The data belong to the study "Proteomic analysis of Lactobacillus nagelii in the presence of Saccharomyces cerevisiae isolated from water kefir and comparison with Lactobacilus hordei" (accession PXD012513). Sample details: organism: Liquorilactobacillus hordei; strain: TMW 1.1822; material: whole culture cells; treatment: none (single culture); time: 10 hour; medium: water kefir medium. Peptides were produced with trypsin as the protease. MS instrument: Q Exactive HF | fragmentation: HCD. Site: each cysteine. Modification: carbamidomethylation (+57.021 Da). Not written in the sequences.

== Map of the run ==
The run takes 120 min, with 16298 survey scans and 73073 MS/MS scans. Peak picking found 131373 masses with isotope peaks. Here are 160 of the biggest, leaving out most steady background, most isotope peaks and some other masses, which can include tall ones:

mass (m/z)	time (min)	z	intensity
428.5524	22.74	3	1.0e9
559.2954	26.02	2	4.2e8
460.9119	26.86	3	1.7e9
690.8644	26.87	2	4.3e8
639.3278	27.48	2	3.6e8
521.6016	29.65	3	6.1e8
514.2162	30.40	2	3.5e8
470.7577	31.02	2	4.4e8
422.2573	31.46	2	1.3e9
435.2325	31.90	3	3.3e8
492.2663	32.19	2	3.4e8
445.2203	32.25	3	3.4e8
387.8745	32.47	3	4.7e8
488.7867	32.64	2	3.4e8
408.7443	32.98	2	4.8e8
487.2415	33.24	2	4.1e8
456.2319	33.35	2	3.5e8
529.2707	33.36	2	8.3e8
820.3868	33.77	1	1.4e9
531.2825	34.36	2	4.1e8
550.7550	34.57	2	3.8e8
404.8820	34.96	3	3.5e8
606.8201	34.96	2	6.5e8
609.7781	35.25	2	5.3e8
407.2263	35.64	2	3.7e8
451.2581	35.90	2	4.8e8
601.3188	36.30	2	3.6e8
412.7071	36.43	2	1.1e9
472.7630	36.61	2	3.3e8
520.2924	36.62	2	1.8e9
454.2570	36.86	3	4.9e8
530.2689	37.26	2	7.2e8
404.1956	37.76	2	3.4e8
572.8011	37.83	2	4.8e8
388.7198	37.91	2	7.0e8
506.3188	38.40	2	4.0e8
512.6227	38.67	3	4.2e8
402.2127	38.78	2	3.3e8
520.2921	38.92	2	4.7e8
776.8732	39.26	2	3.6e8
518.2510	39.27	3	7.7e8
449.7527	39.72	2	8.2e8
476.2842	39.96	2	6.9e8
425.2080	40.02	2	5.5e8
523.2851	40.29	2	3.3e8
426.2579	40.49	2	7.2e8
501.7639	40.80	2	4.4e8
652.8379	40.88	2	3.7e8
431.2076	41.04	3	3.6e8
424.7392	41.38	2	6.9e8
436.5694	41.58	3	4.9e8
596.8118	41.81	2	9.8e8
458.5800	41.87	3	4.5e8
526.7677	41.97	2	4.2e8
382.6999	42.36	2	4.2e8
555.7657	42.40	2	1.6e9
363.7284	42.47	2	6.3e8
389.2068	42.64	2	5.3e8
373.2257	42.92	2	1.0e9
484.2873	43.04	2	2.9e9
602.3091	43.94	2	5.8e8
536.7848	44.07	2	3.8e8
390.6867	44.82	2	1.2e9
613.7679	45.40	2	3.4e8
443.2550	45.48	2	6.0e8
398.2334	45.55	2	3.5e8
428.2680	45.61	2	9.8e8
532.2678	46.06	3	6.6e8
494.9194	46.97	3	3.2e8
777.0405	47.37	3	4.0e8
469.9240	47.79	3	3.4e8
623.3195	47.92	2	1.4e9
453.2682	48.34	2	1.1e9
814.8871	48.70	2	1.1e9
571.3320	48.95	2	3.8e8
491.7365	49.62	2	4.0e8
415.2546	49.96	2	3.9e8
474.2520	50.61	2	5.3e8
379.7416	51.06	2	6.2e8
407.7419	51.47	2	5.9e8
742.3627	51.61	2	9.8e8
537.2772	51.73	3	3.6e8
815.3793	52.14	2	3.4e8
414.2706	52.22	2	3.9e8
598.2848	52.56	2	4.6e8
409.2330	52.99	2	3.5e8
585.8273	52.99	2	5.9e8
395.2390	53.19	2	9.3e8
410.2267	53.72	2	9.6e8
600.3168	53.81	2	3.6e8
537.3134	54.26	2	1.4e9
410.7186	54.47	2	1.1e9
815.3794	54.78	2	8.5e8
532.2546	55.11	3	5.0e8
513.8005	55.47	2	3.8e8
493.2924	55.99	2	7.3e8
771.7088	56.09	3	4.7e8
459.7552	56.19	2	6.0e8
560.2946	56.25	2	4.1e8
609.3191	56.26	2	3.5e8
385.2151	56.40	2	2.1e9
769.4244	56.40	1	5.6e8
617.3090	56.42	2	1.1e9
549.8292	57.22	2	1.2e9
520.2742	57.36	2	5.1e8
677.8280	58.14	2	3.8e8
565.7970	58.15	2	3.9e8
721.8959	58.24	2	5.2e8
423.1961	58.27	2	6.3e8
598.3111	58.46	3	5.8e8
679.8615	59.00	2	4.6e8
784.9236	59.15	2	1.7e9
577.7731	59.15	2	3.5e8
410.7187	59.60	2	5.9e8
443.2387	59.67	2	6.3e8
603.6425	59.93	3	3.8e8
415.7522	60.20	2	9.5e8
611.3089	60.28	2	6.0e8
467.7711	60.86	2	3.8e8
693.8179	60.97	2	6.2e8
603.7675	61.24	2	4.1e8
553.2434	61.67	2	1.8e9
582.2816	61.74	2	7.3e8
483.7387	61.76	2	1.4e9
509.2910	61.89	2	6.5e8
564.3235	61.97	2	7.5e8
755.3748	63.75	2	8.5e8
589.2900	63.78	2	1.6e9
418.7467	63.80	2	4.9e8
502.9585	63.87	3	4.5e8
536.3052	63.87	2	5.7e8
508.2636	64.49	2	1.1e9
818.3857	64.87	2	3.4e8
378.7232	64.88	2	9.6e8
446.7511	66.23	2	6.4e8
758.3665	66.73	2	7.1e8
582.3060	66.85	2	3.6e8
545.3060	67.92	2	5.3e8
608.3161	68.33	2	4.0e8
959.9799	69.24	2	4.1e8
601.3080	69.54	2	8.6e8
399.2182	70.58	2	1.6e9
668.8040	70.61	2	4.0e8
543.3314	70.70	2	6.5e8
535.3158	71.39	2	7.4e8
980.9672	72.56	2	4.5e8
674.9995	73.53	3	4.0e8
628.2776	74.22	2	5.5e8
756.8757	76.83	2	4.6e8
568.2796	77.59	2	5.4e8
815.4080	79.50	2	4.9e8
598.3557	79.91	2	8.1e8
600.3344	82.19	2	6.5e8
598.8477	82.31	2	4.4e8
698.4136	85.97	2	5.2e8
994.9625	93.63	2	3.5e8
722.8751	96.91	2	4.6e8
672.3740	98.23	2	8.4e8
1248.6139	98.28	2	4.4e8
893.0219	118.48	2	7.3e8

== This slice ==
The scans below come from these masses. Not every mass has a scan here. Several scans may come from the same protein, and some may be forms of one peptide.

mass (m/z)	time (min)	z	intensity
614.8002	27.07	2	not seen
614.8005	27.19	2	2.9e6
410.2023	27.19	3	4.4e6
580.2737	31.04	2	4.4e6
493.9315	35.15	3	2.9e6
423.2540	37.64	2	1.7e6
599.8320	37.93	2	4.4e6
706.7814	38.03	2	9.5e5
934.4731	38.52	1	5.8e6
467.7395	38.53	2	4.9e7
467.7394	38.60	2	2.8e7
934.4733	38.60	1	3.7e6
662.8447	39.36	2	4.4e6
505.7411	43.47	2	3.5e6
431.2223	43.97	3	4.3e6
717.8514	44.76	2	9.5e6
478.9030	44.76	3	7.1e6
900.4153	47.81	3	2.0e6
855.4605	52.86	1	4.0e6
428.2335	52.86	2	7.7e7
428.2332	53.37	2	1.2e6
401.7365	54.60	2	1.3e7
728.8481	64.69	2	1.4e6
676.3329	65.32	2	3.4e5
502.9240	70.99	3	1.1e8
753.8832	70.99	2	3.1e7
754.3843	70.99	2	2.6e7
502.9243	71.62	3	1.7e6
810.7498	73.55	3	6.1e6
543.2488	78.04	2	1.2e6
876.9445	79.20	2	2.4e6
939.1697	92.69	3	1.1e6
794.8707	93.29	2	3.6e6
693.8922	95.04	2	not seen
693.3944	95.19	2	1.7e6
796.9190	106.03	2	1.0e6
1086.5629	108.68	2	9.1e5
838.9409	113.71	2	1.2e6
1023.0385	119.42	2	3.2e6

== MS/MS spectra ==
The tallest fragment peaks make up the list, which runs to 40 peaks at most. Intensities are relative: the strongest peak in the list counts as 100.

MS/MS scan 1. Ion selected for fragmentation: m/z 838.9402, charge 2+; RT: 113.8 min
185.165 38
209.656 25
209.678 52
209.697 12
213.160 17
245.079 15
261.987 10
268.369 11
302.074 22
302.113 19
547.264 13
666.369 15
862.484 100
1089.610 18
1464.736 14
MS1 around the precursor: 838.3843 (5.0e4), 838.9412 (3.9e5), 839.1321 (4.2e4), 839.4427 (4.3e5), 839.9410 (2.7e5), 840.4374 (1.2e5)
Identified fragments:
862.484: y8
185.165: a2
1089.610: y10
213.160: b2
245.079: int(DE)
666.369: y6
Proposed sequence: IVDEMNIPVMAFGLK, high
From: Thymidine kinase (tdk, A0A3Q8C9N2, Liquorilactobacillus hordei)

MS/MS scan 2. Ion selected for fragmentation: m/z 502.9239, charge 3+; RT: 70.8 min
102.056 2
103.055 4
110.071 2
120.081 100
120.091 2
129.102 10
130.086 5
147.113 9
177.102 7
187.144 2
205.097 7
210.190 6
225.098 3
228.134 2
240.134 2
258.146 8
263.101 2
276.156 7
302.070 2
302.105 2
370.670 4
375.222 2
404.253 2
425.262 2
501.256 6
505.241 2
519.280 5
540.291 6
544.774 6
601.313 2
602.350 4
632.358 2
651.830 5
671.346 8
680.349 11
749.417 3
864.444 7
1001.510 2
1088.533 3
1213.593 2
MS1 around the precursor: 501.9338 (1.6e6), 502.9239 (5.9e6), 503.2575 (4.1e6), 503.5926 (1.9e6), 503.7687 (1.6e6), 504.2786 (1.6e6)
Identified fragments:
120.081: imm(F)
680.349: y13 2+
129.102: y1-H2O
147.113: y1
258.146: y2-H2O
671.346: y13-H2O 2+
276.156: y2
205.097: b2
864.444: y8
177.102: a2
544.774: y10 2+
501.256: y9 2+
130.086: y1-NH3
602.350: y6
370.670: b7-H2O 2+
749.417: y7
1088.533: y10
225.098: int(SH)
110.071: imm(H)
601.313: y11 2+
1001.510: y9
102.056: imm(E)
263.101: int(DF)
375.222: y3
228.134: int(VGA)
1213.593: b12-H2O
Proposed sequence: FGTLSHDFVGAVEK, very high
From: DUF2187 domain-containing protein (BSQ49_03525, A0A3Q8CBQ3, Liquorilactobacillus hordei)

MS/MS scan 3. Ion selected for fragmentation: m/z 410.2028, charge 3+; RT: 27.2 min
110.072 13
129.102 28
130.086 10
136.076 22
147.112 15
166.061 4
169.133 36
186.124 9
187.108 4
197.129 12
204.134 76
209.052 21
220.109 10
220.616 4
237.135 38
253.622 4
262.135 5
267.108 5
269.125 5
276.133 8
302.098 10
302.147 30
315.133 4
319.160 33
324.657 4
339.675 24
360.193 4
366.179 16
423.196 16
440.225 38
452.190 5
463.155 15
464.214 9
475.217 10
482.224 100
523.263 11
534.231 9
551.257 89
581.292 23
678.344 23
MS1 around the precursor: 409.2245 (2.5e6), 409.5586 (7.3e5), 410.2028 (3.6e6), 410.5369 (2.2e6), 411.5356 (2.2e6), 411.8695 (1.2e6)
Identified fragments:
482.224: y4
551.257: b5
204.134: y2
237.135: b2
169.133: int(PV-CO)
319.160: y3
129.102: y1-H2O
339.675: y6 2+
678.344: y6
581.292: y5
136.076: imm(Y)
366.179: b3
423.196: b4
147.112: y1
110.072: imm(H)
197.129: int(PV)
523.263: a5
130.086: y1-NH3
475.217: int(PVYD)
464.214: y4-H2O
534.231: b5-NH3
186.124: y2-H2O
276.133: b5 2+
267.108: int(HE)
452.190: int(HEGQ)
187.108: y2-NH3
360.193: int(PVY)
324.657: b6 2+
Proposed sequence: VHEGQPVYDGK, very high
From: Thymidine kinase (tdk, A0A3Q8C9N2, Liquorilactobacillus hordei)

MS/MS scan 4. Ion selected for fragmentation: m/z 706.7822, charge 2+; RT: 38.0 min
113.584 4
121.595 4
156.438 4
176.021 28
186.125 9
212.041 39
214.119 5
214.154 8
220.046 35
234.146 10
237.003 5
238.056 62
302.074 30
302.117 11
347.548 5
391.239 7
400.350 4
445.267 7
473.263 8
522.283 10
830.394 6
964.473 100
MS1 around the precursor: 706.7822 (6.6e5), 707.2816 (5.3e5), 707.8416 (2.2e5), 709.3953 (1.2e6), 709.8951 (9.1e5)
Identified fragments: none made
Proposed sequence: unidentified

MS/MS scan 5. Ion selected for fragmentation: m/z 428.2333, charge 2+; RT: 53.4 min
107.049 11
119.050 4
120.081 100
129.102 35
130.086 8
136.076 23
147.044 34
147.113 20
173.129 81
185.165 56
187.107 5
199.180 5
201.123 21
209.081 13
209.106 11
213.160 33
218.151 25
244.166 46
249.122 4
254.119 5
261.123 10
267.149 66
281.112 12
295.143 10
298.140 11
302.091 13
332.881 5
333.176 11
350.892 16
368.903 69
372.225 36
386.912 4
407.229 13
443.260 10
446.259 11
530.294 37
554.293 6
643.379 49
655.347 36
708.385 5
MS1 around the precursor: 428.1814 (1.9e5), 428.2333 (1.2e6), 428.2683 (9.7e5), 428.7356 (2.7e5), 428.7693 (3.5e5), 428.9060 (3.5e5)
Identified fragments:
120.081: imm(F)
173.129: a2
244.166: y2
655.347: y5
129.102: y1-H2O
136.076: imm(Y)
201.123: b2
147.113: y1
407.229: y3
130.086: y1-NH3
554.293: y4
Proposed sequence: TVTFYPK, very high
From: ATP-dependent zinc metalloprotease FtsH (ftsH, A0A3S6QMJ7, Liquorilactobacillus hordei)
Further peaks fit a co-eluting peptide: VLISAPAGK (2+, m/z 428.27): b2 213.160, y4 372.225, y5 443.260, y6 530.294, y7 643.379

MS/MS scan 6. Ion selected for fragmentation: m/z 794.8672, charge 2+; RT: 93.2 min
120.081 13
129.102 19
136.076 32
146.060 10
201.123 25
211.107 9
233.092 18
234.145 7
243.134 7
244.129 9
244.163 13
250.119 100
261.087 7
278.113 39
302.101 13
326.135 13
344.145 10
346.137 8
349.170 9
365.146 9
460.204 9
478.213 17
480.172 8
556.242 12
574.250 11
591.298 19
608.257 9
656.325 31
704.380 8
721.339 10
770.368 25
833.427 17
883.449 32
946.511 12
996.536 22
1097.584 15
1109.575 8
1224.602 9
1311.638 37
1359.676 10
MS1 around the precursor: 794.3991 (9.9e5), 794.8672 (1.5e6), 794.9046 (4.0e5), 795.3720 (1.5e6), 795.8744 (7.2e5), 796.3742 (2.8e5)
Identified fragments:
250.119: a2
278.113: b2
1311.638: y11
136.076: imm(Y)
656.325: y11 2+
591.298: y5
478.213: y4
833.427: y7
946.511: y8
1224.602: y10
244.129: int(DK)
349.170: y3
365.146: b3
460.204: y4-H2O
1109.575: y9
704.380: y6
480.172: b4
243.134: int(IE)
261.087: b2-NH3
234.145: y2
Proposed sequence: NYSDYIEIIEDKS, high
From: Ribosomal processing cysteine protease Prp (BSQ49_06860, A0A3Q8CSZ0, Liquorilactobacillus hordei)
Further peaks fit a co-eluting peptide: EVDFTLLNPEDAPK (2+, m/z 794.40): y2 244.163, b3 344.145, y7 770.368, y8 883.449, y9 996.536, y10 1097.584, y12 1359.676

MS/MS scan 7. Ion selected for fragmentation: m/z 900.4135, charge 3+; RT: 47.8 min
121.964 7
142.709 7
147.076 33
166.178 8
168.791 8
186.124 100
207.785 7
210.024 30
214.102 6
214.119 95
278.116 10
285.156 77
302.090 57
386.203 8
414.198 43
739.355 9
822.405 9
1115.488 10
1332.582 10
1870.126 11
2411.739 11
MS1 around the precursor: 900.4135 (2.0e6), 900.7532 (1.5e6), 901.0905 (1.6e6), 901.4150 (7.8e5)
Identified fragments: none made
Proposed sequence: no reliable match

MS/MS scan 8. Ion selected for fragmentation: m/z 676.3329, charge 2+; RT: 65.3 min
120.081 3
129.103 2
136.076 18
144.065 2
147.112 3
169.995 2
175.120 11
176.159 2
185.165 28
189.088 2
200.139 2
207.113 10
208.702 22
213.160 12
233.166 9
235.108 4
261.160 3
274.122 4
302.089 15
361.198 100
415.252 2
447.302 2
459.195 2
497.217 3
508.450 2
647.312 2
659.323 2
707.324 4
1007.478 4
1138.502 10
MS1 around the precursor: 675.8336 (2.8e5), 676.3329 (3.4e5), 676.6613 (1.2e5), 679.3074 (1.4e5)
Identified fragments: none made
Proposed sequence: not identified

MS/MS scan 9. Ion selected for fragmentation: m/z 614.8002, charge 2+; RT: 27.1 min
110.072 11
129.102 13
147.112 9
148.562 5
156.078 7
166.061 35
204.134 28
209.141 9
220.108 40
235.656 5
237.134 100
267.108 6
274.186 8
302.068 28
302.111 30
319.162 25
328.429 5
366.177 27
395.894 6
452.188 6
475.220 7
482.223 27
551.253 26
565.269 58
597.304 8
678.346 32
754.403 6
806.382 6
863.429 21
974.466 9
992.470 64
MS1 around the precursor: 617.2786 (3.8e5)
Same neutral mass as scan 3, at another charge and at about the same time. Shared peaks include that scan's b2, b3, b5, y1, y2, y3, y4 and y6.
Identified fragments:
237.134: b2
992.470: y9
565.269: y10 2+
678.346: y6
204.134: y2
366.177: b3
482.223: y4
551.253: b5
319.162: y3
863.429: y8
129.102: y1-H2O
110.072: imm(H)
974.466: y9-H2O
147.112: y1
209.141: a2
475.220: int(PVYD)
452.188: int(HEGQ)
267.108: int(HE)
Proposed sequence: VHEGQPVYDGK, very high
From: Thymidine kinase (tdk, A0A3Q8C9N2, Liquorilactobacillus hordei)

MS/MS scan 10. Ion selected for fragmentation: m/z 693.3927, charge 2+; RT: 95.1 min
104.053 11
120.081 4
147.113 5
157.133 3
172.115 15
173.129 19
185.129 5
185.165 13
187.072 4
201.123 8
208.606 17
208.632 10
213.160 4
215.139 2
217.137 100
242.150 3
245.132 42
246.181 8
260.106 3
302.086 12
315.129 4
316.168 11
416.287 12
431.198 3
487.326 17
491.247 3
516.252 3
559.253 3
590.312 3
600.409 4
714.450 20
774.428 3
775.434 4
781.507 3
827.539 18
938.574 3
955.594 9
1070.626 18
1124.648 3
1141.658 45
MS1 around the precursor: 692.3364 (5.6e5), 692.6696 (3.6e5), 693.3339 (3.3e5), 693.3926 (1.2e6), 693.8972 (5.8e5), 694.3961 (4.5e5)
Identified fragments:
217.137: a2
1141.658: y11
245.132: b2
714.450: y7
1070.626: y10
827.539: y8
487.326: y5
185.165: int(IV-CO)
416.287: y4
104.053: imm(M)
316.168: b3
955.594: y9
246.181: y2
147.113: y1
185.129: int(IA)
315.129: int(ADQ)
187.072: int(AD)
213.160: int(IV)
600.409: y6
157.133: int(IA-CO)
242.150: int(QL)
559.253: b5
938.574: y9-NH3
431.198: b4
Proposed sequence: MIADQLNIAGIVK, very high
From: acylphosphatase (BSQ49_04840, A0A3S6QNP7, Liquorilactobacillus hordei)

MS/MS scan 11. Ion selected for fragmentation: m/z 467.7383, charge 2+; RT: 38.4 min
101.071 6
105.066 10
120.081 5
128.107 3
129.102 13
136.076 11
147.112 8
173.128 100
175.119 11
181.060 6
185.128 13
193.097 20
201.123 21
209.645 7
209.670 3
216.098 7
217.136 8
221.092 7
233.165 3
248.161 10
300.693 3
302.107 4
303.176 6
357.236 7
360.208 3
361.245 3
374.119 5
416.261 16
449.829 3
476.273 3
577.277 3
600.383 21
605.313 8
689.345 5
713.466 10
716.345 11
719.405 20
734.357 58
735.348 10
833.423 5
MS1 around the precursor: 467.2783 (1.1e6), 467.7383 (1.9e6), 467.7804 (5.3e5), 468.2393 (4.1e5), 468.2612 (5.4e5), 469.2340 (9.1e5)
Identified fragments:
173.128: a2
734.357: y6
201.123: b2
129.102: y1-H2O
716.345: y6-H2O
248.161: y2
147.112: y1
605.313: y5
833.423: y7
374.119: int(EED)
361.245: y3
476.273: y4
Proposed sequence: TVEEDLTK, very high
From: ATP-dependent zinc metalloprotease FtsH (ftsH, A0A3S6QMJ7, Liquorilactobacillus hordei)

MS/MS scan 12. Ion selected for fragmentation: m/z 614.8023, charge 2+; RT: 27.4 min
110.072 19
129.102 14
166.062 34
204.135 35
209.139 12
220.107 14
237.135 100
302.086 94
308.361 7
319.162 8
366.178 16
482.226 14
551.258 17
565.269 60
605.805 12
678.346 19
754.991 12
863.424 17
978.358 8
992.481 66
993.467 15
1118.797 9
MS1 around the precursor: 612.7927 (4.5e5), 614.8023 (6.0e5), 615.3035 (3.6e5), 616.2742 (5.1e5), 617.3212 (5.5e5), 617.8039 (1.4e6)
Same neutral mass as scan 3, in a different charge state and at about the same time. The peaks in common include scan 3's b2, b3, b5, y2, y3, y4 and y6.
Identified fragments:
237.135: b2
565.269: y10 2+
204.135: y2
110.072: imm(H)
678.346: y6
863.424: y8
551.258: b5
366.178: b3
129.102: y1-H2O
482.226: y4
209.139: a2
319.162: y3
Proposed sequence: VHEGQPVYDGK, very high
From: Thymidine kinase (tdk, A0A3Q8C9N2, Liquorilactobacillus hordei)

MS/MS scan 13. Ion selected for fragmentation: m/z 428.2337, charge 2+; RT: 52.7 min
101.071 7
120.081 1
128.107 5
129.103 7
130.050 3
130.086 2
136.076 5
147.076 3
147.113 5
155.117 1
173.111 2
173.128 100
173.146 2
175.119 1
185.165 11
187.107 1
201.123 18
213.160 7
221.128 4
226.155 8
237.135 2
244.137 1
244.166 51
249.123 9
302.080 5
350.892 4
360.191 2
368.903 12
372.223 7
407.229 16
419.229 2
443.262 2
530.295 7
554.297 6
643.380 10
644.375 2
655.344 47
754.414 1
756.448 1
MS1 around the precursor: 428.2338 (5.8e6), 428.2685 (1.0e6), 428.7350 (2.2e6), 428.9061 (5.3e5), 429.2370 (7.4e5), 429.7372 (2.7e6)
Same precursor as scan 5. The peaks in common include that scan's b2, y1, y2, y3, y4 and y5.
Identified fragments:
173.128: a2
244.166: y2
655.344: y5
201.123: b2
407.229: y3
249.123: int(TF)
226.155: y2-H2O
129.103: y1-H2O
554.297: y4
136.076: imm(Y)
147.113: y1
221.128: int(TF-CO)
130.086: y1-NH3
419.229: parent-H2O 2+
120.081: imm(F)
754.414: y6
Proposed sequence: TVTFYPK, very high
From: ATP-dependent zinc metalloprotease FtsH (ftsH, A0A3S6QMJ7, Liquorilactobacillus hordei)
Further peaks fit a co-eluting peptide: VLISAPAGK (2+, m/z 428.27): b2 213.160, y4 372.223, y5 443.262, y6 530.295, y7 643.380

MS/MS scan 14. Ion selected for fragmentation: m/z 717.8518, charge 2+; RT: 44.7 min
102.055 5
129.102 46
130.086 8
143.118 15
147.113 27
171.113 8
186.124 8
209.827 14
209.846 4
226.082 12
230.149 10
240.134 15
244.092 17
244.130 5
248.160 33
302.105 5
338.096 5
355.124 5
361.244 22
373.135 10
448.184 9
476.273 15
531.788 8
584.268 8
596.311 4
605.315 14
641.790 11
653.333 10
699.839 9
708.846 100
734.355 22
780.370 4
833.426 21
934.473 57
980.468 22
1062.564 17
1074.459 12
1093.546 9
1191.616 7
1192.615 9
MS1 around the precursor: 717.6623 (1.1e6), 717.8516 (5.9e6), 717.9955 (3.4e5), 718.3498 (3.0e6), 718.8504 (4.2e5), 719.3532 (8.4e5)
Relative to scan 11, the neutral mass is about 500.23 Da heavier. The peaks in common include that scan's y1, y2, y3, y4, y5, y6 and y7.
Identified fragments:
708.846: parent-H2O 2+
934.473: y8
129.102: y1-H2O
248.160: y2
147.113: y1
361.244: y3
734.355: y6
833.426: y7
244.092: b2
1062.564: y9
476.273: y4
605.315: y5
1074.459: b9
226.082: b2-H2O
653.333: y11 2+
373.135: b3
230.149: y2-H2O
1192.615: y10 13C
130.086: y1-NH3
531.788: y9 2+
584.268: b5-H2O
1191.616: y10
355.124: b3-H2O
102.055: a1
596.311: y10 2+
Proposed sequence: ENEKTVEEDLTK, very high
From: ATP-dependent zinc metalloprotease FtsH (ftsH, A0A3S6QMJ7, Liquorilactobacillus hordei)

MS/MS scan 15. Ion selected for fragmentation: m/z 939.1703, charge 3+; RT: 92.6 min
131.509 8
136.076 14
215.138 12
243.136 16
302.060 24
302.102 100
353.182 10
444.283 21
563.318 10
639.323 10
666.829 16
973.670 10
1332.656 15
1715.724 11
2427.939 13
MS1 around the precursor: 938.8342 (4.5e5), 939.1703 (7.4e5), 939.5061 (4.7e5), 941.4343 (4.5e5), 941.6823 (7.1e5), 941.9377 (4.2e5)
Identified fragments:
444.283: y4
243.136: b2
666.829: y12 2+
1332.656: y12
136.076: imm(Y)
215.138: a2
563.318: b5-H2O
353.182: b3-H2O
Proposed sequence: EIQPLTTKPLVVYPNNGDIYDPISK isolated at M+1, low
From: S-methylmethionine:homocysteine methyltransferase (BSQ49_09280, A0A3Q8CAA5, Liquorilactobacillus hordei), if the peptide is right

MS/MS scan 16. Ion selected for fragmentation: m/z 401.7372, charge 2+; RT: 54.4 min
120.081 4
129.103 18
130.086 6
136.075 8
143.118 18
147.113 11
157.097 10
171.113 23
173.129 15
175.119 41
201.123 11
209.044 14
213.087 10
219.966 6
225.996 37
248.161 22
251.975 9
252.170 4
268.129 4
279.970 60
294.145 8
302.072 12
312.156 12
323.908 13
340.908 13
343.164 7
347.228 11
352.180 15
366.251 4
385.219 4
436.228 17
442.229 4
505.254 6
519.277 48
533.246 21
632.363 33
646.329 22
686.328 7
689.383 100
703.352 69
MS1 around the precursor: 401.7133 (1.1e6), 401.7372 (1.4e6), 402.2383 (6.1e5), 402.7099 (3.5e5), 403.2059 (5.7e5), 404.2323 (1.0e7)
Identified fragments:
689.383: y7
519.277: y5
632.363: y6
171.113: b2
248.161: y2
143.118: a2
129.103: y1-H2O
147.113: y1
347.228: y3
343.164: int(GIGD)
130.086: y1-NH3
Proposed sequence: LGIGDVTK, high
From: Ribosomal processing cysteine protease Prp (BSQ49_06860, A0A3Q8CSZ0, Liquorilactobacillus hordei)

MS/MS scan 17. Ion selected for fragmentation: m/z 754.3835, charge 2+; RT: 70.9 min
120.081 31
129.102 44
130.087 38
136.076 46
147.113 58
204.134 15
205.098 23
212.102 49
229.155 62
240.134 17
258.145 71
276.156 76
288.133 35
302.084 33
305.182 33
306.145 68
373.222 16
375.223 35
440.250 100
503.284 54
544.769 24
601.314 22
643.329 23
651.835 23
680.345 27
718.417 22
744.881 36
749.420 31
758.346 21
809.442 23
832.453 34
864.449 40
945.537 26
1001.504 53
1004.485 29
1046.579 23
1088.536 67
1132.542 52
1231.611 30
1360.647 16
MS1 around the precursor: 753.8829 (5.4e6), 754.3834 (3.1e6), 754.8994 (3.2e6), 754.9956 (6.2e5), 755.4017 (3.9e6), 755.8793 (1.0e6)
Identified fragments:
276.156: y2
258.145: y2-H2O
306.145: b3
1088.536: y10
147.113: y1
503.284: y5
1001.504: y9
1132.542: b11
129.102: y1-H2O
864.449: y8
130.087: y1-NH3
744.881: parent-H2O 2+
288.133: b3-H2O
375.223: y3
749.420: y7
120.081: imm(F)
1231.611: b12
1004.485: b9
680.345: y13 2+
544.769: y10 2+
205.098: b2
651.835: y12 2+
601.314: y11 2+
758.346: b7
1360.647: b13
Proposed sequence: FGTLSHDFVGAVEK isolated at M+1, very high
From: DUF2187 domain-containing protein (BSQ49_03525, A0A3Q8CBQ3, Liquorilactobacillus hordei)

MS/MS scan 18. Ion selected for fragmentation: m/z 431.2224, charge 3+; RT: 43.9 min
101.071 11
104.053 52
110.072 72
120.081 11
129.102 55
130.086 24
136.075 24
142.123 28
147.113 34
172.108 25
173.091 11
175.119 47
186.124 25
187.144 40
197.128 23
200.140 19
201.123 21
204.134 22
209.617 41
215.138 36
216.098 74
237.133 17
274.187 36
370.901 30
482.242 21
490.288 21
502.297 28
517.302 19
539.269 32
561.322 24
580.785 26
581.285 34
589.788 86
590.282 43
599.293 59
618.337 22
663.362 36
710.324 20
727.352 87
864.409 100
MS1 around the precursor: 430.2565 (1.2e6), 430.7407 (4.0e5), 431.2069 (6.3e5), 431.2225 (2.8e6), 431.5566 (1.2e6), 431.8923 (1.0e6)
Identified fragments:
864.409: y6
727.352: y5
589.788: y9 2+
216.098: int(TN)
110.072: imm(H)
599.293: y4
175.119: y1
187.144: a2
215.138: b2
581.285: y4-H2O
539.269: y8 2+
580.785: y9-H2O 2+
136.075: imm(Y)
197.128: b2-H2O
482.242: y7 2+
710.324: y5-NH3
237.133: int(VH)
101.071: imm(Q)
120.081: imm(F)
Proposed sequence: ITNVHQNYFR, very high
From: S-methylmethionine:homocysteine methyltransferase (BSQ49_09280, A0A3Q8CAA5, Liquorilactobacillus hordei)

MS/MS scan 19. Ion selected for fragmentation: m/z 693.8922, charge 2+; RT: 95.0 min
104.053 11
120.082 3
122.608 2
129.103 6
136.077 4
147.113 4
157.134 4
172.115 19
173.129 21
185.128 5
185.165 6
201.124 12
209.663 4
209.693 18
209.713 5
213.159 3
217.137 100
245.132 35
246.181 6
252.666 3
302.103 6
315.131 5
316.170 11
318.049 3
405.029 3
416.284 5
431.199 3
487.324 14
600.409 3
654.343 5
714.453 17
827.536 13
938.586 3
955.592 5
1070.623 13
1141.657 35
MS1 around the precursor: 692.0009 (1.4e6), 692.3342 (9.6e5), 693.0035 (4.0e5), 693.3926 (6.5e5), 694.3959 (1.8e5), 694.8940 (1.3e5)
Identified fragments:
217.137: a2
1141.657: y11
245.132: b2
714.453: y7
487.324: y5
1070.623: y10
827.536: y8
104.053: imm(M)
316.170: b3
185.165: int(IV-CO)
246.181: y2
129.103: y1-H2O
185.128: int(IA)
955.592: y9
416.284: y4
315.131: int(ADQ)
147.113: y1
157.134: int(IA-CO)
600.409: y6
213.159: int(IV)
431.199: b4
Proposed sequence: MIADQLNIAGIVK isolated at M+1, very high
From: acylphosphatase (BSQ49_04840, A0A3S6QNP7, Liquorilactobacillus hordei)

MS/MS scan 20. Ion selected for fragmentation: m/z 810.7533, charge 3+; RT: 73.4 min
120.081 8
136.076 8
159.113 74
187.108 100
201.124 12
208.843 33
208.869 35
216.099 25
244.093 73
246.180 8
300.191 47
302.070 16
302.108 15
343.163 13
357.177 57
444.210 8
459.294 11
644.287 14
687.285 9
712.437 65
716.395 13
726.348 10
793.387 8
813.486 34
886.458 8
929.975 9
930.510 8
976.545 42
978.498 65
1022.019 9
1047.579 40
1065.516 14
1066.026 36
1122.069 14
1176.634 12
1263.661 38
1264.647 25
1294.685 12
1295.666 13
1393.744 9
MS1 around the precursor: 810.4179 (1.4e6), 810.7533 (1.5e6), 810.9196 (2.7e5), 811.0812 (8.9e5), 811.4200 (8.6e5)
Identified fragments:
187.108: b2
159.113: a2
978.498: y18 2+
357.177: int(INE)
300.191: b3
1066.026: y20 2+ 13C
1065.516: y20 2+
1122.069: y21 2+
716.395: y6
343.163: int(NEV)
1294.685: y11
1393.744: y12
1022.019: y19 2+
929.975: y17 2+
136.076: imm(Y)
246.180: y2
886.458: y16 2+
930.510: y8
Proposed sequence: SVISSPSPSGHVSNYTININEVK isolated at M+1, very high
From: acylphosphatase (BSQ49_04840, A0A3S6QNP7, Liquorilactobacillus hordei)

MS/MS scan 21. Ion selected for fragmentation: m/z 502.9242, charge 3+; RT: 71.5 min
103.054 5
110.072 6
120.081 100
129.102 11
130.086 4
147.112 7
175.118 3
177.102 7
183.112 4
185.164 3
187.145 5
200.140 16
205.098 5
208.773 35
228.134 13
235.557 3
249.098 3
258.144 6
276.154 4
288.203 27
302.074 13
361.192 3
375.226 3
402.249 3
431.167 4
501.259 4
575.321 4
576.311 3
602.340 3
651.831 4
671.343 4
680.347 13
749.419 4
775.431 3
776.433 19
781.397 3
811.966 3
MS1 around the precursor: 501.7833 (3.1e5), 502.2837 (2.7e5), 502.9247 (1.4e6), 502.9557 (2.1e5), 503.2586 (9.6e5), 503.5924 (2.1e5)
The same precursor as scan 2. Shared peaks include scan 2's b2, y1, y2, y3, y6, y7, y9 2+ and y13 2+.
Identified fragments:
120.081: imm(F)
228.134: int(VGA)
680.347: y13 2+
129.102: y1-H2O
177.102: a2
147.112: y1
258.144: y2-H2O
110.072: imm(H)
205.098: b2
671.343: y13-H2O 2+
651.831: y12 2+
276.154: y2
749.419: y7
130.086: y1-NH3
501.259: y9 2+
375.226: y3
602.340: y6
Proposed sequence: FGTLSHDFVGAVEK, very high
From: DUF2187 domain-containing protein (BSQ49_03525, A0A3Q8CBQ3, Liquorilactobacillus hordei)

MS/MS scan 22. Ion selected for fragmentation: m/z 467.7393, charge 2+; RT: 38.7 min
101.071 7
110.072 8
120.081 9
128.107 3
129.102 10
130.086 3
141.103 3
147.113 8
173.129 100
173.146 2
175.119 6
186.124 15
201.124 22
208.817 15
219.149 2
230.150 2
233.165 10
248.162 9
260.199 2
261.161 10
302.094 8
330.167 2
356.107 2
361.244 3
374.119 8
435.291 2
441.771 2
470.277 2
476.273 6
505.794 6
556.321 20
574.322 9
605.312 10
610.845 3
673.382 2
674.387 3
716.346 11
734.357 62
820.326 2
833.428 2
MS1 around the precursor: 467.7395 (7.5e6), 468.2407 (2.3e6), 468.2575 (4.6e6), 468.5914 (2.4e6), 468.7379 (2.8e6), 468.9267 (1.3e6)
The same precursor as scan 11 and at about the same time. Recurring here: that scan's b2, y1, y2, y3, y4, y5, y6 and y7.
Identified fragments:
173.129: a2
734.357: y6
201.124: b2
716.346: y6-H2O
605.312: y5
129.102: y1-H2O
248.162: y2
374.119: int(EED)
147.113: y1
476.273: y4
130.086: y1-NH3
361.244: y3
356.107: int(EED-H2O)
833.428: y7
330.167: b3
230.150: y2-H2O
Proposed sequence: TVEEDLTK, very high
From: ATP-dependent zinc metalloprotease FtsH (ftsH, A0A3S6QMJ7, Liquorilactobacillus hordei)

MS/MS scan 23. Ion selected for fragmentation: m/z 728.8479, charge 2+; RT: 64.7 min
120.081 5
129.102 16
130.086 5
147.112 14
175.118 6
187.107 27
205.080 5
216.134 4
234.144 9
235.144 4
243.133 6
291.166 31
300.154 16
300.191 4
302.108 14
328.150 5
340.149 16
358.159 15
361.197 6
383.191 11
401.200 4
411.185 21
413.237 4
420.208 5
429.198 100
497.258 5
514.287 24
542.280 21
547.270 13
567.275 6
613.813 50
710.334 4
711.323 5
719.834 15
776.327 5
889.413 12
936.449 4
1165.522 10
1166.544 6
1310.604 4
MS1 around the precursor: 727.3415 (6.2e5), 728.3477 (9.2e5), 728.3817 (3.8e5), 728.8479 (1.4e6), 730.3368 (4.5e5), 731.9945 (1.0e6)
Identified fragments:
613.813: y10 2+
291.166: y3
129.102: y1-H2O
719.834: parent-NH3 2+
147.112: y1
889.413: b7
1165.522: b9
234.144: y2
567.275: y5
776.327: b6
420.208: y4
130.086: y1-NH3
120.081: imm(F)
216.134: y2-H2O
Proposed sequence: NDFRNELFEGSK isolated at M+1, very high
From: Thymidine kinase (tdk, A0A3Q8C9N2, Liquorilactobacillus hordei)

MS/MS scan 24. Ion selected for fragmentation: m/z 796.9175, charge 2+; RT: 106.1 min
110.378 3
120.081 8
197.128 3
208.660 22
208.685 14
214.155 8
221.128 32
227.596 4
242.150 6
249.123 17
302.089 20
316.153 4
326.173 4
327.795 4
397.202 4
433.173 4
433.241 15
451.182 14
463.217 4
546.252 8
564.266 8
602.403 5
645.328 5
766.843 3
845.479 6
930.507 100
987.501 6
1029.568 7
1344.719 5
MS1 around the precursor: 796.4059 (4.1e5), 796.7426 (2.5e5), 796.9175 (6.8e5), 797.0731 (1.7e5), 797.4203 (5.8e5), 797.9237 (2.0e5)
Identified fragments:
930.507: y9
221.128: a2
249.123: b2
433.241: y5
451.182: b4
120.081: imm(F)
564.266: b5
546.252: b5-H2O
1029.568: y10
645.328: b6-H2O
1344.719: y13
316.153: int(SDL)
433.173: b4-H2O
463.217: int(FSDL)
197.128: int(VP)
Proposed sequence: TFSDLVPTWISAGAK, high
From: S-methylmethionine:homocysteine methyltransferase (BSQ49_09280, A0A3Q8CAA5, Liquorilactobacillus hordei)

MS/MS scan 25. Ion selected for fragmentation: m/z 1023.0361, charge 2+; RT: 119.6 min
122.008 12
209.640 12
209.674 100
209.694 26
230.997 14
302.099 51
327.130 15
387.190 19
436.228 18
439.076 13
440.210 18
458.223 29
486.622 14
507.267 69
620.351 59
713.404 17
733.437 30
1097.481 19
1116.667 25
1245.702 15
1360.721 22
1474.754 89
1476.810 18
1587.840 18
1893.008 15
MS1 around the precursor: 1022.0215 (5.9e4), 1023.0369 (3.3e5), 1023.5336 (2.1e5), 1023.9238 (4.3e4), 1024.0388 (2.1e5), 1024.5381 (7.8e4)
Identified fragments:
1474.754: y13
507.267: y4
620.351: y5
733.437: y6
458.223: b5
1116.667: y10
1360.721: y12
387.190: b4
440.210: b5-H2O
1587.840: y14
436.228: y3
1245.702: y11
Proposed sequence: LADSAINDEAAQLLLANFR, very high
From: Ribosomal processing cysteine protease Prp (BSQ49_06860, A0A3Q8CSZ0, Liquorilactobacillus hordei)

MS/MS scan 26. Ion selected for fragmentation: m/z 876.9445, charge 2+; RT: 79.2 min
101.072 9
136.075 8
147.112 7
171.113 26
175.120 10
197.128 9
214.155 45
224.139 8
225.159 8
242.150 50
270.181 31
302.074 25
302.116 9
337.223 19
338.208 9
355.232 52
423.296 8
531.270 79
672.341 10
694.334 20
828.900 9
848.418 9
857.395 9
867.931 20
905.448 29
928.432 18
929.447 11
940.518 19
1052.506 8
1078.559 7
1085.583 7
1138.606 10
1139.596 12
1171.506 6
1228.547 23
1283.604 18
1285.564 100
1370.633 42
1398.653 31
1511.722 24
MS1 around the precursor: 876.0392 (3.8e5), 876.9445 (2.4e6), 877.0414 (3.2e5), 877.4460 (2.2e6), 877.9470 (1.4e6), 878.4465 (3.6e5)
Identified fragments:
1285.564: y11
531.270: y4
355.232: b3
242.150: b2
214.155: a2
1398.653: y12
1511.722: y13
1228.547: y10
867.931: parent-H2O 2+
694.334: y5
337.223: b3-H2O
928.432: y7
175.120: y1
338.208: b3-NH3
197.128: int(PV)
857.395: y6
101.072: a1
224.139: b2-H2O
136.075: imm(Y)
1171.506: y9
Proposed sequence: QILIGGNEAYYPVCR, high
From: Thymidine kinase (tdk, A0A3Q8C9N2, Liquorilactobacillus hordei)
Further peaks fit a co-eluting peptide: VAVISGSSFGPGGEGYIR (2+, m/z 876.95): b2 171.113, b3 270.181, y9 905.448, y13 1283.604, y14 1370.633

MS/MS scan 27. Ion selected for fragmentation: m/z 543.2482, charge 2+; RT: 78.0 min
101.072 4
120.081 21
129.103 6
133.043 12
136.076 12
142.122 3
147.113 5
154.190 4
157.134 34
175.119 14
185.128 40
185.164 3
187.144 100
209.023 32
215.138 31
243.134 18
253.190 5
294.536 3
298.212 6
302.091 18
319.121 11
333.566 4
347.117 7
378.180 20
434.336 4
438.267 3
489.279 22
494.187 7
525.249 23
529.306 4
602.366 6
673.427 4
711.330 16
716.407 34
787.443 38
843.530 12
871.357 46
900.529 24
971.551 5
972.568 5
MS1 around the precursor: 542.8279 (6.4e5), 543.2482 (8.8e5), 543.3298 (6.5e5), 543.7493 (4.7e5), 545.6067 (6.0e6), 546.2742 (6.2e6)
Identified fragments:
187.144: a2
871.357: y6
215.138: b2
525.249: y4
120.081: imm(F)
378.180: y3
711.330: y5
133.043: imm(C(cam))
494.187: int(CWF)
129.103: y1-H2O
147.113: y1
Proposed sequence: TICWFCAK, very high
From: Thymidine kinase (tdk, A0A3Q8C9N2, Liquorilactobacillus hordei)

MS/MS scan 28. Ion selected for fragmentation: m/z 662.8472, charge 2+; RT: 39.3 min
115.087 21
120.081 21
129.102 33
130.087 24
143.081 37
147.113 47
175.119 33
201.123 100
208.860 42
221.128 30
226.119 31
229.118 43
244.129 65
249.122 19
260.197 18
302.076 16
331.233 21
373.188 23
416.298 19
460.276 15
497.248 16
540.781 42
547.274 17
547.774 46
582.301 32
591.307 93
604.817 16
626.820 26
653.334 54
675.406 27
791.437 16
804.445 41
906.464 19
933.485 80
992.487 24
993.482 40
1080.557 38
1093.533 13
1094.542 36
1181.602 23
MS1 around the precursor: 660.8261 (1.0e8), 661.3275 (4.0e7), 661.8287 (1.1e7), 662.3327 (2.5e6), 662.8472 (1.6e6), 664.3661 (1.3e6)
Identified fragments:
591.307: y10 2+
933.485: y8
244.129: b3
653.334: parent-H2O 2+
147.113: y1
540.781: y9 2+
804.445: y7
1080.557: y9
143.081: b2
129.102: y1-H2O
582.301: y10-H2O 2+
226.119: b3-H2O
221.128: int(TF-CO)
675.406: y6
626.820: y11 2+
130.087: y1-NH3
1181.602: y10
373.188: b4-H2O
120.081: imm(F)
331.233: y3
115.087: a2
249.122: int(TF)
260.197: y2
460.276: y4
Proposed sequence: AATFEESKEALK isolated at M+1, very high
From: ATP-dependent zinc metalloprotease FtsH (ftsH, A0A3S6QMJ7, Liquorilactobacillus hordei)

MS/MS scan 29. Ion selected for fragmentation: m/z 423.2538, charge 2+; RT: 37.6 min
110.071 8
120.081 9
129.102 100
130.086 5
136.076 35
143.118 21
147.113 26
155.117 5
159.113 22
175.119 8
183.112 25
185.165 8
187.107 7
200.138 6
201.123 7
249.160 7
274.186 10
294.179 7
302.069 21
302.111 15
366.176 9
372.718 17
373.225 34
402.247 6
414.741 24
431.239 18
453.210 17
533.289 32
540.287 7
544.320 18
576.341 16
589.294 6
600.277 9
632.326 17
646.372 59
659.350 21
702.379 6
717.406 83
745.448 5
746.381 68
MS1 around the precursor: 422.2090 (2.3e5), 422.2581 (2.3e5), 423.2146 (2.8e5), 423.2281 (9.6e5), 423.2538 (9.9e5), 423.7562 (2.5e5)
Identified fragments:
717.406: y6
646.372: y5
533.289: y4
183.112: b2-NH3
414.741: parent-NH3 2+
175.119: y1
200.138: b2
402.247: y3
Proposed sequence: KAIMNLR, very high
From: Thymidine kinase (tdk, A0A3Q8C9N2, Liquorilactobacillus hordei)

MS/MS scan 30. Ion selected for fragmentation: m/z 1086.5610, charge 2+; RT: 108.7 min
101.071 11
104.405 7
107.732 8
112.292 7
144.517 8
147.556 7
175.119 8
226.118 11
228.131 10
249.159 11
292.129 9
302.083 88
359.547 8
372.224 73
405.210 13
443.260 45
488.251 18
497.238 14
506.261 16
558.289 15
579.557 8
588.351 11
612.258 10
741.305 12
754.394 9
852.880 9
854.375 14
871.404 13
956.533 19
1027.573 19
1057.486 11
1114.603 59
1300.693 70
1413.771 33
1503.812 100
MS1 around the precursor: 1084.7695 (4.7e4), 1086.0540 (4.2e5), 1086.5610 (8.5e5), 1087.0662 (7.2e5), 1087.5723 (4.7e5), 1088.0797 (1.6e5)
Identified fragments:
372.224: y3
1300.693: y12
1114.603: y11
443.260: y4
1413.771: y13
1027.573: y10
956.533: y9
558.289: y5
497.238: b6-H2O
854.375: b9-NH3
871.404: b9
741.305: b8-NH3
101.071: a2
226.118: int(PQ)
1057.486: b10
228.131: b3
612.258: b7-NH3
Proposed sequence: AGVDTANELWSATALLDAPQK isolated at M+1, high
From: S-methylmethionine:homocysteine methyltransferase (BSQ49_09280, A0A3Q8CAA5, Liquorilactobacillus hordei)

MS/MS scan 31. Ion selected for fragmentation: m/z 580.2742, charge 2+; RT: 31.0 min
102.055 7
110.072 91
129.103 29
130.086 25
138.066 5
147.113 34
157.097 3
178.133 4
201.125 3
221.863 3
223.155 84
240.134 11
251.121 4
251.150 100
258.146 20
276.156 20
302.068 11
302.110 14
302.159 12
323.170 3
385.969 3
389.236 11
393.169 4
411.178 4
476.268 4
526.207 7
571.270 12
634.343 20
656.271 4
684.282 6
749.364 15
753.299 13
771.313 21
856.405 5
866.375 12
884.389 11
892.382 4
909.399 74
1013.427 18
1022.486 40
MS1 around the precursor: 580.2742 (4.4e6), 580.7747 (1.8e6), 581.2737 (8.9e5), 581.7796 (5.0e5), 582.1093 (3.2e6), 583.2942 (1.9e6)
Identified fragments:
251.150: b2
110.072: imm(H)
223.155: a2
909.399: y8
1022.486: y9
147.113: y1
129.103: y1-H2O
130.086: y1-NH3
771.313: b7
634.343: y6
258.146: y2-H2O
276.156: y2
1013.427: b9
749.364: y7
753.299: b7-H2O
571.270: parent-H2O 2+
866.375: b8-H2O
884.389: b8
389.236: y3
102.055: imm(E)
526.207: b4
684.282: b6
476.268: y4
393.169: b3-H2O
411.178: b3
892.382: y8-NH3
201.125: int(SL)
Proposed sequence: HLCDGTSLEK, very high
From: S-methylmethionine:homocysteine methyltransferase (BSQ49_09280, A0A3Q8CAA5, Liquorilactobacillus hordei)

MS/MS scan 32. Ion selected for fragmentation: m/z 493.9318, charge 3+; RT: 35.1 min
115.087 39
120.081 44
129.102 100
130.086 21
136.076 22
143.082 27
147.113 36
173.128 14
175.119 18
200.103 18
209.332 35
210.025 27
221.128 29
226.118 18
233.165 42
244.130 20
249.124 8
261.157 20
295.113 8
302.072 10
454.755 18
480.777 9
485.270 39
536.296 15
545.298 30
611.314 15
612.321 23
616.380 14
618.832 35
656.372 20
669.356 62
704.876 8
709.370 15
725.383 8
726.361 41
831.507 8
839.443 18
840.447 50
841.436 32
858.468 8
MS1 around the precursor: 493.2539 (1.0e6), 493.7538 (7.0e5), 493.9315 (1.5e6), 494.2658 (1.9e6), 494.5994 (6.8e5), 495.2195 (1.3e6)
Identified fragments:
669.356: y11 2+
120.081: imm(F)
115.087: a2
618.832: y10 2+
545.298: y9 2+
143.082: b2
244.130: b3
226.118: b3-H2O
175.119: y1
536.296: y9-H2O 2+
616.380: y5
480.777: y8 2+
831.507: y7
704.876: y12 2+
Proposed sequence: AATFEESKEALKR, very high
From: ATP-dependent zinc metalloprotease FtsH (ftsH, A0A3S6QMJ7, Liquorilactobacillus hordei)

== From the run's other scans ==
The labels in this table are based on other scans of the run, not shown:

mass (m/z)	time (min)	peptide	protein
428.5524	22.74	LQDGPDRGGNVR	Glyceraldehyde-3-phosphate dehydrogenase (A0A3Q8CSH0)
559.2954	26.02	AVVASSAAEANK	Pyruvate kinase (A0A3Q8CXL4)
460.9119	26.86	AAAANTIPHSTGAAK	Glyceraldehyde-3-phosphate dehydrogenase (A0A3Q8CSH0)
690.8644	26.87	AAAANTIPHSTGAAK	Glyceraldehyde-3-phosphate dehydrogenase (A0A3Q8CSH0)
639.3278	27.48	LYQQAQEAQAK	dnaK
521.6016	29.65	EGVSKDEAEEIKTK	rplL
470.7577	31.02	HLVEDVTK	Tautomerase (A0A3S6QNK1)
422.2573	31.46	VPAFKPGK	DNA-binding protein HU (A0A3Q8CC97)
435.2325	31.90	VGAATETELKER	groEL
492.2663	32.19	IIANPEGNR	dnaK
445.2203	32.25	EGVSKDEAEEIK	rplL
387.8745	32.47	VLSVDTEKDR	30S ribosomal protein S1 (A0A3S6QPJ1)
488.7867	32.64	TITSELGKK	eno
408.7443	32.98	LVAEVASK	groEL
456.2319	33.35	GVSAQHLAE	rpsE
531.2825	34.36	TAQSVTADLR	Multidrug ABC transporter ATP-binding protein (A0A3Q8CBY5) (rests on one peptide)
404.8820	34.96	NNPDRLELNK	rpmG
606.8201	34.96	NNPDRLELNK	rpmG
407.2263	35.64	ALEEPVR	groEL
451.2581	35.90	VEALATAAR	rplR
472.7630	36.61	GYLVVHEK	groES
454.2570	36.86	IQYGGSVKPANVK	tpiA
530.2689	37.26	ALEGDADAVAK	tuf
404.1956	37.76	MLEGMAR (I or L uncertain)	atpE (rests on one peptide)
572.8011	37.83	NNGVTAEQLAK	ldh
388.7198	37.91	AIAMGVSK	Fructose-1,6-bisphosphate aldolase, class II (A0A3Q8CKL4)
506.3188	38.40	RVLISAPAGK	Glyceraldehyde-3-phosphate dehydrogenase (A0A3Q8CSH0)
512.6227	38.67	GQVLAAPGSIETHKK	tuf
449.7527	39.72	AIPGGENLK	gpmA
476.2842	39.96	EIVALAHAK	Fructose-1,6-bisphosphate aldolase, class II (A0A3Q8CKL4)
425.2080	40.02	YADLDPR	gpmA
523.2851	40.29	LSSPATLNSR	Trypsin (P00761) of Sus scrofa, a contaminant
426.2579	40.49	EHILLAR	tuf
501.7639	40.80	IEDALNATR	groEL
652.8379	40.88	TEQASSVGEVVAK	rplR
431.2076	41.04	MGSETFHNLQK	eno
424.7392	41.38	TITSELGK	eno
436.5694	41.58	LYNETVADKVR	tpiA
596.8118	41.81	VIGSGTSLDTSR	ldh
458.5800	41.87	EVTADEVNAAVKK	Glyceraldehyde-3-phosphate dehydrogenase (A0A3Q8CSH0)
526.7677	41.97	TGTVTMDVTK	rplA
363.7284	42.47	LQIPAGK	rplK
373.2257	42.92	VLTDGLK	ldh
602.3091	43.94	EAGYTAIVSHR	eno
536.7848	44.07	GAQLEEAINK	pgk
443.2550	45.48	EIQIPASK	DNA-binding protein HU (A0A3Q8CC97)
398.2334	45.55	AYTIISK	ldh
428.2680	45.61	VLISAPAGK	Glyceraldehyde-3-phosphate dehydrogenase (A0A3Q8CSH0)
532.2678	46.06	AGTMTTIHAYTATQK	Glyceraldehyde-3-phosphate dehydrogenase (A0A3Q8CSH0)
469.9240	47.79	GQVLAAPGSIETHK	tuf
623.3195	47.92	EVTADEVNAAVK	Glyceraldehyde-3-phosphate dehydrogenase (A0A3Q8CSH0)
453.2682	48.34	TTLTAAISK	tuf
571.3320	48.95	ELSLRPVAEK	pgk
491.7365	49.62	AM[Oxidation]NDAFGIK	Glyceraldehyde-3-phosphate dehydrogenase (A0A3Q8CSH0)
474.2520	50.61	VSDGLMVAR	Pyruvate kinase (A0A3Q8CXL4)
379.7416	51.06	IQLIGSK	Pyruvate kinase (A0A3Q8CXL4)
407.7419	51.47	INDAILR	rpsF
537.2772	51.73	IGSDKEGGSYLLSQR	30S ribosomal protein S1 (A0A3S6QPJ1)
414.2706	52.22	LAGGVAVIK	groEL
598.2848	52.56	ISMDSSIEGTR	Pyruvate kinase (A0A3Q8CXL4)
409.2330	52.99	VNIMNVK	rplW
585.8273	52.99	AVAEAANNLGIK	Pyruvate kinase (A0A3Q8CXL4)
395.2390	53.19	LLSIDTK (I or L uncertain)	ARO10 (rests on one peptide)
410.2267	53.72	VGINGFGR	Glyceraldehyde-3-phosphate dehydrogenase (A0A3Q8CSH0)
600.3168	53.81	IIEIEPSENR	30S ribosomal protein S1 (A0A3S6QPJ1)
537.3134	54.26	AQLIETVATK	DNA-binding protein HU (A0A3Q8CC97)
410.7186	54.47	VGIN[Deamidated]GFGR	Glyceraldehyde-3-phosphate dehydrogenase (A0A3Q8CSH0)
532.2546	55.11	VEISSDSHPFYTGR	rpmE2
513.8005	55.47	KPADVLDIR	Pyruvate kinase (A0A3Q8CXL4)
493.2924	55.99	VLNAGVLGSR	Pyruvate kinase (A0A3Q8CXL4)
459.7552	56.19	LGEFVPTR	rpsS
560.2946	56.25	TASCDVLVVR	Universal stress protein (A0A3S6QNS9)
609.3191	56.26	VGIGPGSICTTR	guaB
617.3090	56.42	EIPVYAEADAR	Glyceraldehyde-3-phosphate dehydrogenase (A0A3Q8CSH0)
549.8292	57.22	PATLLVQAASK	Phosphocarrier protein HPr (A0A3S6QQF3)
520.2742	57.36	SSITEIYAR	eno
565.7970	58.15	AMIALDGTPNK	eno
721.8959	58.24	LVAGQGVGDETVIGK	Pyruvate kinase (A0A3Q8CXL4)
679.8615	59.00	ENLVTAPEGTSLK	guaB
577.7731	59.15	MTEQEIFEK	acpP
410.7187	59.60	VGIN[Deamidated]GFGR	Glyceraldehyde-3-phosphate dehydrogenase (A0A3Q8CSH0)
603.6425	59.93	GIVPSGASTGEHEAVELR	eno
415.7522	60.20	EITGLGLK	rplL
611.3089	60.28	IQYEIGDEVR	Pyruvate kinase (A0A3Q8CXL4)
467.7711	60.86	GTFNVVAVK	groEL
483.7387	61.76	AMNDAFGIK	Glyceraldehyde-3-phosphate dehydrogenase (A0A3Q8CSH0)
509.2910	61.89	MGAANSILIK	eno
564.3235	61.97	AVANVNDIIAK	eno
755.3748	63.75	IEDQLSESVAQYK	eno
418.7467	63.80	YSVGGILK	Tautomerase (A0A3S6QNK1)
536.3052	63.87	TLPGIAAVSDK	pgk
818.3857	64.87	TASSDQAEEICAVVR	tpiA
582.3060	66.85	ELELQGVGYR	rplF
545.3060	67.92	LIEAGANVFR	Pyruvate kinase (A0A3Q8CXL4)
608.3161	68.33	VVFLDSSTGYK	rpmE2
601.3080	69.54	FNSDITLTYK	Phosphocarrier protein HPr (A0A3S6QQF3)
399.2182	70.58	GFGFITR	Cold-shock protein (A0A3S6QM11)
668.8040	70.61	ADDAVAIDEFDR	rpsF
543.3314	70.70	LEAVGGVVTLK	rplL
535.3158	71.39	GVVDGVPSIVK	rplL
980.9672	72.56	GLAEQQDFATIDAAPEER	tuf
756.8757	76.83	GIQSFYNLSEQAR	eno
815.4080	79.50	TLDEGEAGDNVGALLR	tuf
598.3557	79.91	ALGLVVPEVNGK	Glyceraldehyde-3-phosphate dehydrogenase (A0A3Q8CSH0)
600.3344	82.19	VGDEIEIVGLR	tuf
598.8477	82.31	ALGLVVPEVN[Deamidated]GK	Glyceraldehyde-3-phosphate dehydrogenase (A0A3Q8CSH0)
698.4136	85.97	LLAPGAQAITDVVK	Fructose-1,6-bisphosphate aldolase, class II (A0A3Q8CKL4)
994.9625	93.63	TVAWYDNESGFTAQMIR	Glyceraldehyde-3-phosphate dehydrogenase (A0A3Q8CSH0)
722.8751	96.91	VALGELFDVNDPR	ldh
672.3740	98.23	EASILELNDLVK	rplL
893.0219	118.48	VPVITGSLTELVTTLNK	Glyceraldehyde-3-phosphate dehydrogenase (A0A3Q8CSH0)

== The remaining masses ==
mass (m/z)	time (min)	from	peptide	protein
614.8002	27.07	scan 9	VHEGQPVYDGK	tdk
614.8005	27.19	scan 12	VHEGQPVYDGK	tdk
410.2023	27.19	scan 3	VHEGQPVYDGK	tdk
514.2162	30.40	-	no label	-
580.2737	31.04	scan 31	HLCDGTSLEK	S-methylmethionine:homocysteine methyltransferase (A0A3Q8CAA5)
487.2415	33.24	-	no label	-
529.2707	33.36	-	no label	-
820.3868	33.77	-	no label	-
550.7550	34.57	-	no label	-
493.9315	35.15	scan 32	AATFEESKEALKR	ftsH
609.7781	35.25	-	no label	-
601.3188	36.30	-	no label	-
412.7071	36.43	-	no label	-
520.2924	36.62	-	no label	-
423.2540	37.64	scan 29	KAIMNLR	tdk
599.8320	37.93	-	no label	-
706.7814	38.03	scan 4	no label	-
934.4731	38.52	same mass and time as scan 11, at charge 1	TVEEDLTK	ftsH
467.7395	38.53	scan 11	TVEEDLTK	ftsH
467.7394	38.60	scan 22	TVEEDLTK	ftsH
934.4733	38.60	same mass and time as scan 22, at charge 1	TVEEDLTK	ftsH
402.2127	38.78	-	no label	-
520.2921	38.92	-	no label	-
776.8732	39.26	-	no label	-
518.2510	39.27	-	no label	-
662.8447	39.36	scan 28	AATFEESKEALK isolated at M+1	ftsH
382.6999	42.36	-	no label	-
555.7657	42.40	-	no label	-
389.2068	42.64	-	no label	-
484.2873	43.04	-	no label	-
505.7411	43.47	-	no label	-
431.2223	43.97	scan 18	ITNVHQNYFR	S-methylmethionine:homocysteine methyltransferase (A0A3Q8CAA5)
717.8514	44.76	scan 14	ENEKTVEEDLTK	ftsH
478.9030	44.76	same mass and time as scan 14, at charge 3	ENEKTVEEDLTK	ftsH
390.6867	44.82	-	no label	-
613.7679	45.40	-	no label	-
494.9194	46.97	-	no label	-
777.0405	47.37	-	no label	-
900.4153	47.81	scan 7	no label	-
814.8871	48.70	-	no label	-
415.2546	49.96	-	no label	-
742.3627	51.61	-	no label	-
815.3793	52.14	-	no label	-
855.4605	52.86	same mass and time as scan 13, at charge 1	TVTFYPK	ftsH
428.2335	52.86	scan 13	TVTFYPK	ftsH
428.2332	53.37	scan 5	TVTFYPK	ftsH
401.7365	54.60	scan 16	LGIGDVTK	Ribosomal processing cysteine protease Prp (A0A3Q8CSZ0)
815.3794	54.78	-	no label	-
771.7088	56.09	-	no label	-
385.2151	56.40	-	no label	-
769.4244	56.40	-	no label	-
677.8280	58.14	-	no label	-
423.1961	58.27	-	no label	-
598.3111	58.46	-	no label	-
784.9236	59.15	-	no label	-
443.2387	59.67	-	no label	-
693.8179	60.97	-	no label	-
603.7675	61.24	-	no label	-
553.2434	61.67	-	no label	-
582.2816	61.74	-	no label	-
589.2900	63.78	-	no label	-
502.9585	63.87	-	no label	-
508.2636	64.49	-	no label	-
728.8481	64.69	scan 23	NDFRNELFEGSK isolated at M+1	tdk
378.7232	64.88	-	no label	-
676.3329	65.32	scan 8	no label	-
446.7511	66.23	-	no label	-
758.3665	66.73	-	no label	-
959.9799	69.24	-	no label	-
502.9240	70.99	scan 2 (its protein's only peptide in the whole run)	FGTLSHDFVGAVEK	DUF2187 domain-containing protein (A0A3Q8CBQ3) (rests on one peptide)
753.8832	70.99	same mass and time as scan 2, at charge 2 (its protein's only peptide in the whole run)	FGTLSHDFVGAVEK	DUF2187 domain-containing protein (A0A3Q8CBQ3) (rests on one peptide)
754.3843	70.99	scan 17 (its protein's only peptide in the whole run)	FGTLSHDFVGAVEK isolated at M+1	DUF2187 domain-containing protein (A0A3Q8CBQ3) (rests on one peptide)
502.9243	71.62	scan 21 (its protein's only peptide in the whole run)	FGTLSHDFVGAVEK	DUF2187 domain-containing protein (A0A3Q8CBQ3) (rests on one peptide)
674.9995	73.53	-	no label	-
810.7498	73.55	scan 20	SVISSPSPSGHVSNYTININEVK isolated at M+1	acylphosphatase (A0A3S6QNP7)
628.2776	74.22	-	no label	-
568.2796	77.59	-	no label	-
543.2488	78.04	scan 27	TICWFCAK	tdk
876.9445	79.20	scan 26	QILIGGNEAYYPVCR	tdk
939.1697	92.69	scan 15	EIQPLTTKPLVVYPNNGDIYDPISK isolated at M+1 (uncertain)	S-methylmethionine:homocysteine methyltransferase (A0A3Q8CAA5), if the peptide is right
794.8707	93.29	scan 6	NYSDYIEIIEDKS	Ribosomal processing cysteine protease Prp (A0A3Q8CSZ0)
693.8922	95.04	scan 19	MIADQLNIAGIVK isolated at M+1	acylphosphatase (A0A3S6QNP7)
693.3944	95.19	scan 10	MIADQLNIAGIVK	acylphosphatase (A0A3S6QNP7)
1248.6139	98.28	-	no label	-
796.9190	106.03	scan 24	TFSDLVPTWISAGAK	S-methylmethionine:homocysteine methyltransferase (A0A3Q8CAA5)
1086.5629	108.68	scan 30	AGVDTANELWSATALLDAPQK isolated at M+1	S-methylmethionine:homocysteine methyltransferase (A0A3Q8CAA5)
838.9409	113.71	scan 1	IVDEMNIPVMAFGLK	tdk
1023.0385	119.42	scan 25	LADSAINDEAAQLLLANFR	Ribosomal processing cysteine protease Prp (A0A3Q8CSZ0)

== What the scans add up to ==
- Scans 1, 3, 9, 12, 23, 26, 27 and 29: 6 peptides of Thymidine kinase (tdk, A0A3Q8C9N2, Liquorilactobacillus hordei). These scans cover residues 101-127 and 141-181 of its 191 residues.
- Scans 5, 11, 13, 14, 22, 28 and 32: 5 peptides of ATP-dependent zinc metalloprotease FtsH (ftsH, A0A3S6QMJ7, Liquorilactobacillus hordei). These scans cover residues 644-656 and 664-682 of its 685 residues.
- Scans 6, 16 and 25: 3 peptides of Ribosomal processing cysteine protease Prp (BSQ49_06860, A0A3Q8CSZ0, Liquorilactobacillus hordei). These scans cover residues 71-110 of its 110 residues.
- Scans 10, 19 and 20: 2 peptides of acylphosphatase (BSQ49_04840, A0A3S6QNP7, Liquorilactobacillus hordei). These scans cover residues 23-35 and 59-81 of its 90 residues.
- Scans 18, 24, 30 and 31: 4 peptides of S-methylmethionine:homocysteine methyltransferase (BSQ49_09280, A0A3Q8CAA5, Liquorilactobacillus hordei). These scans cover residues 28-58, 197-206 and 270-284 of its 308 residues. Scan 15 may belong here too.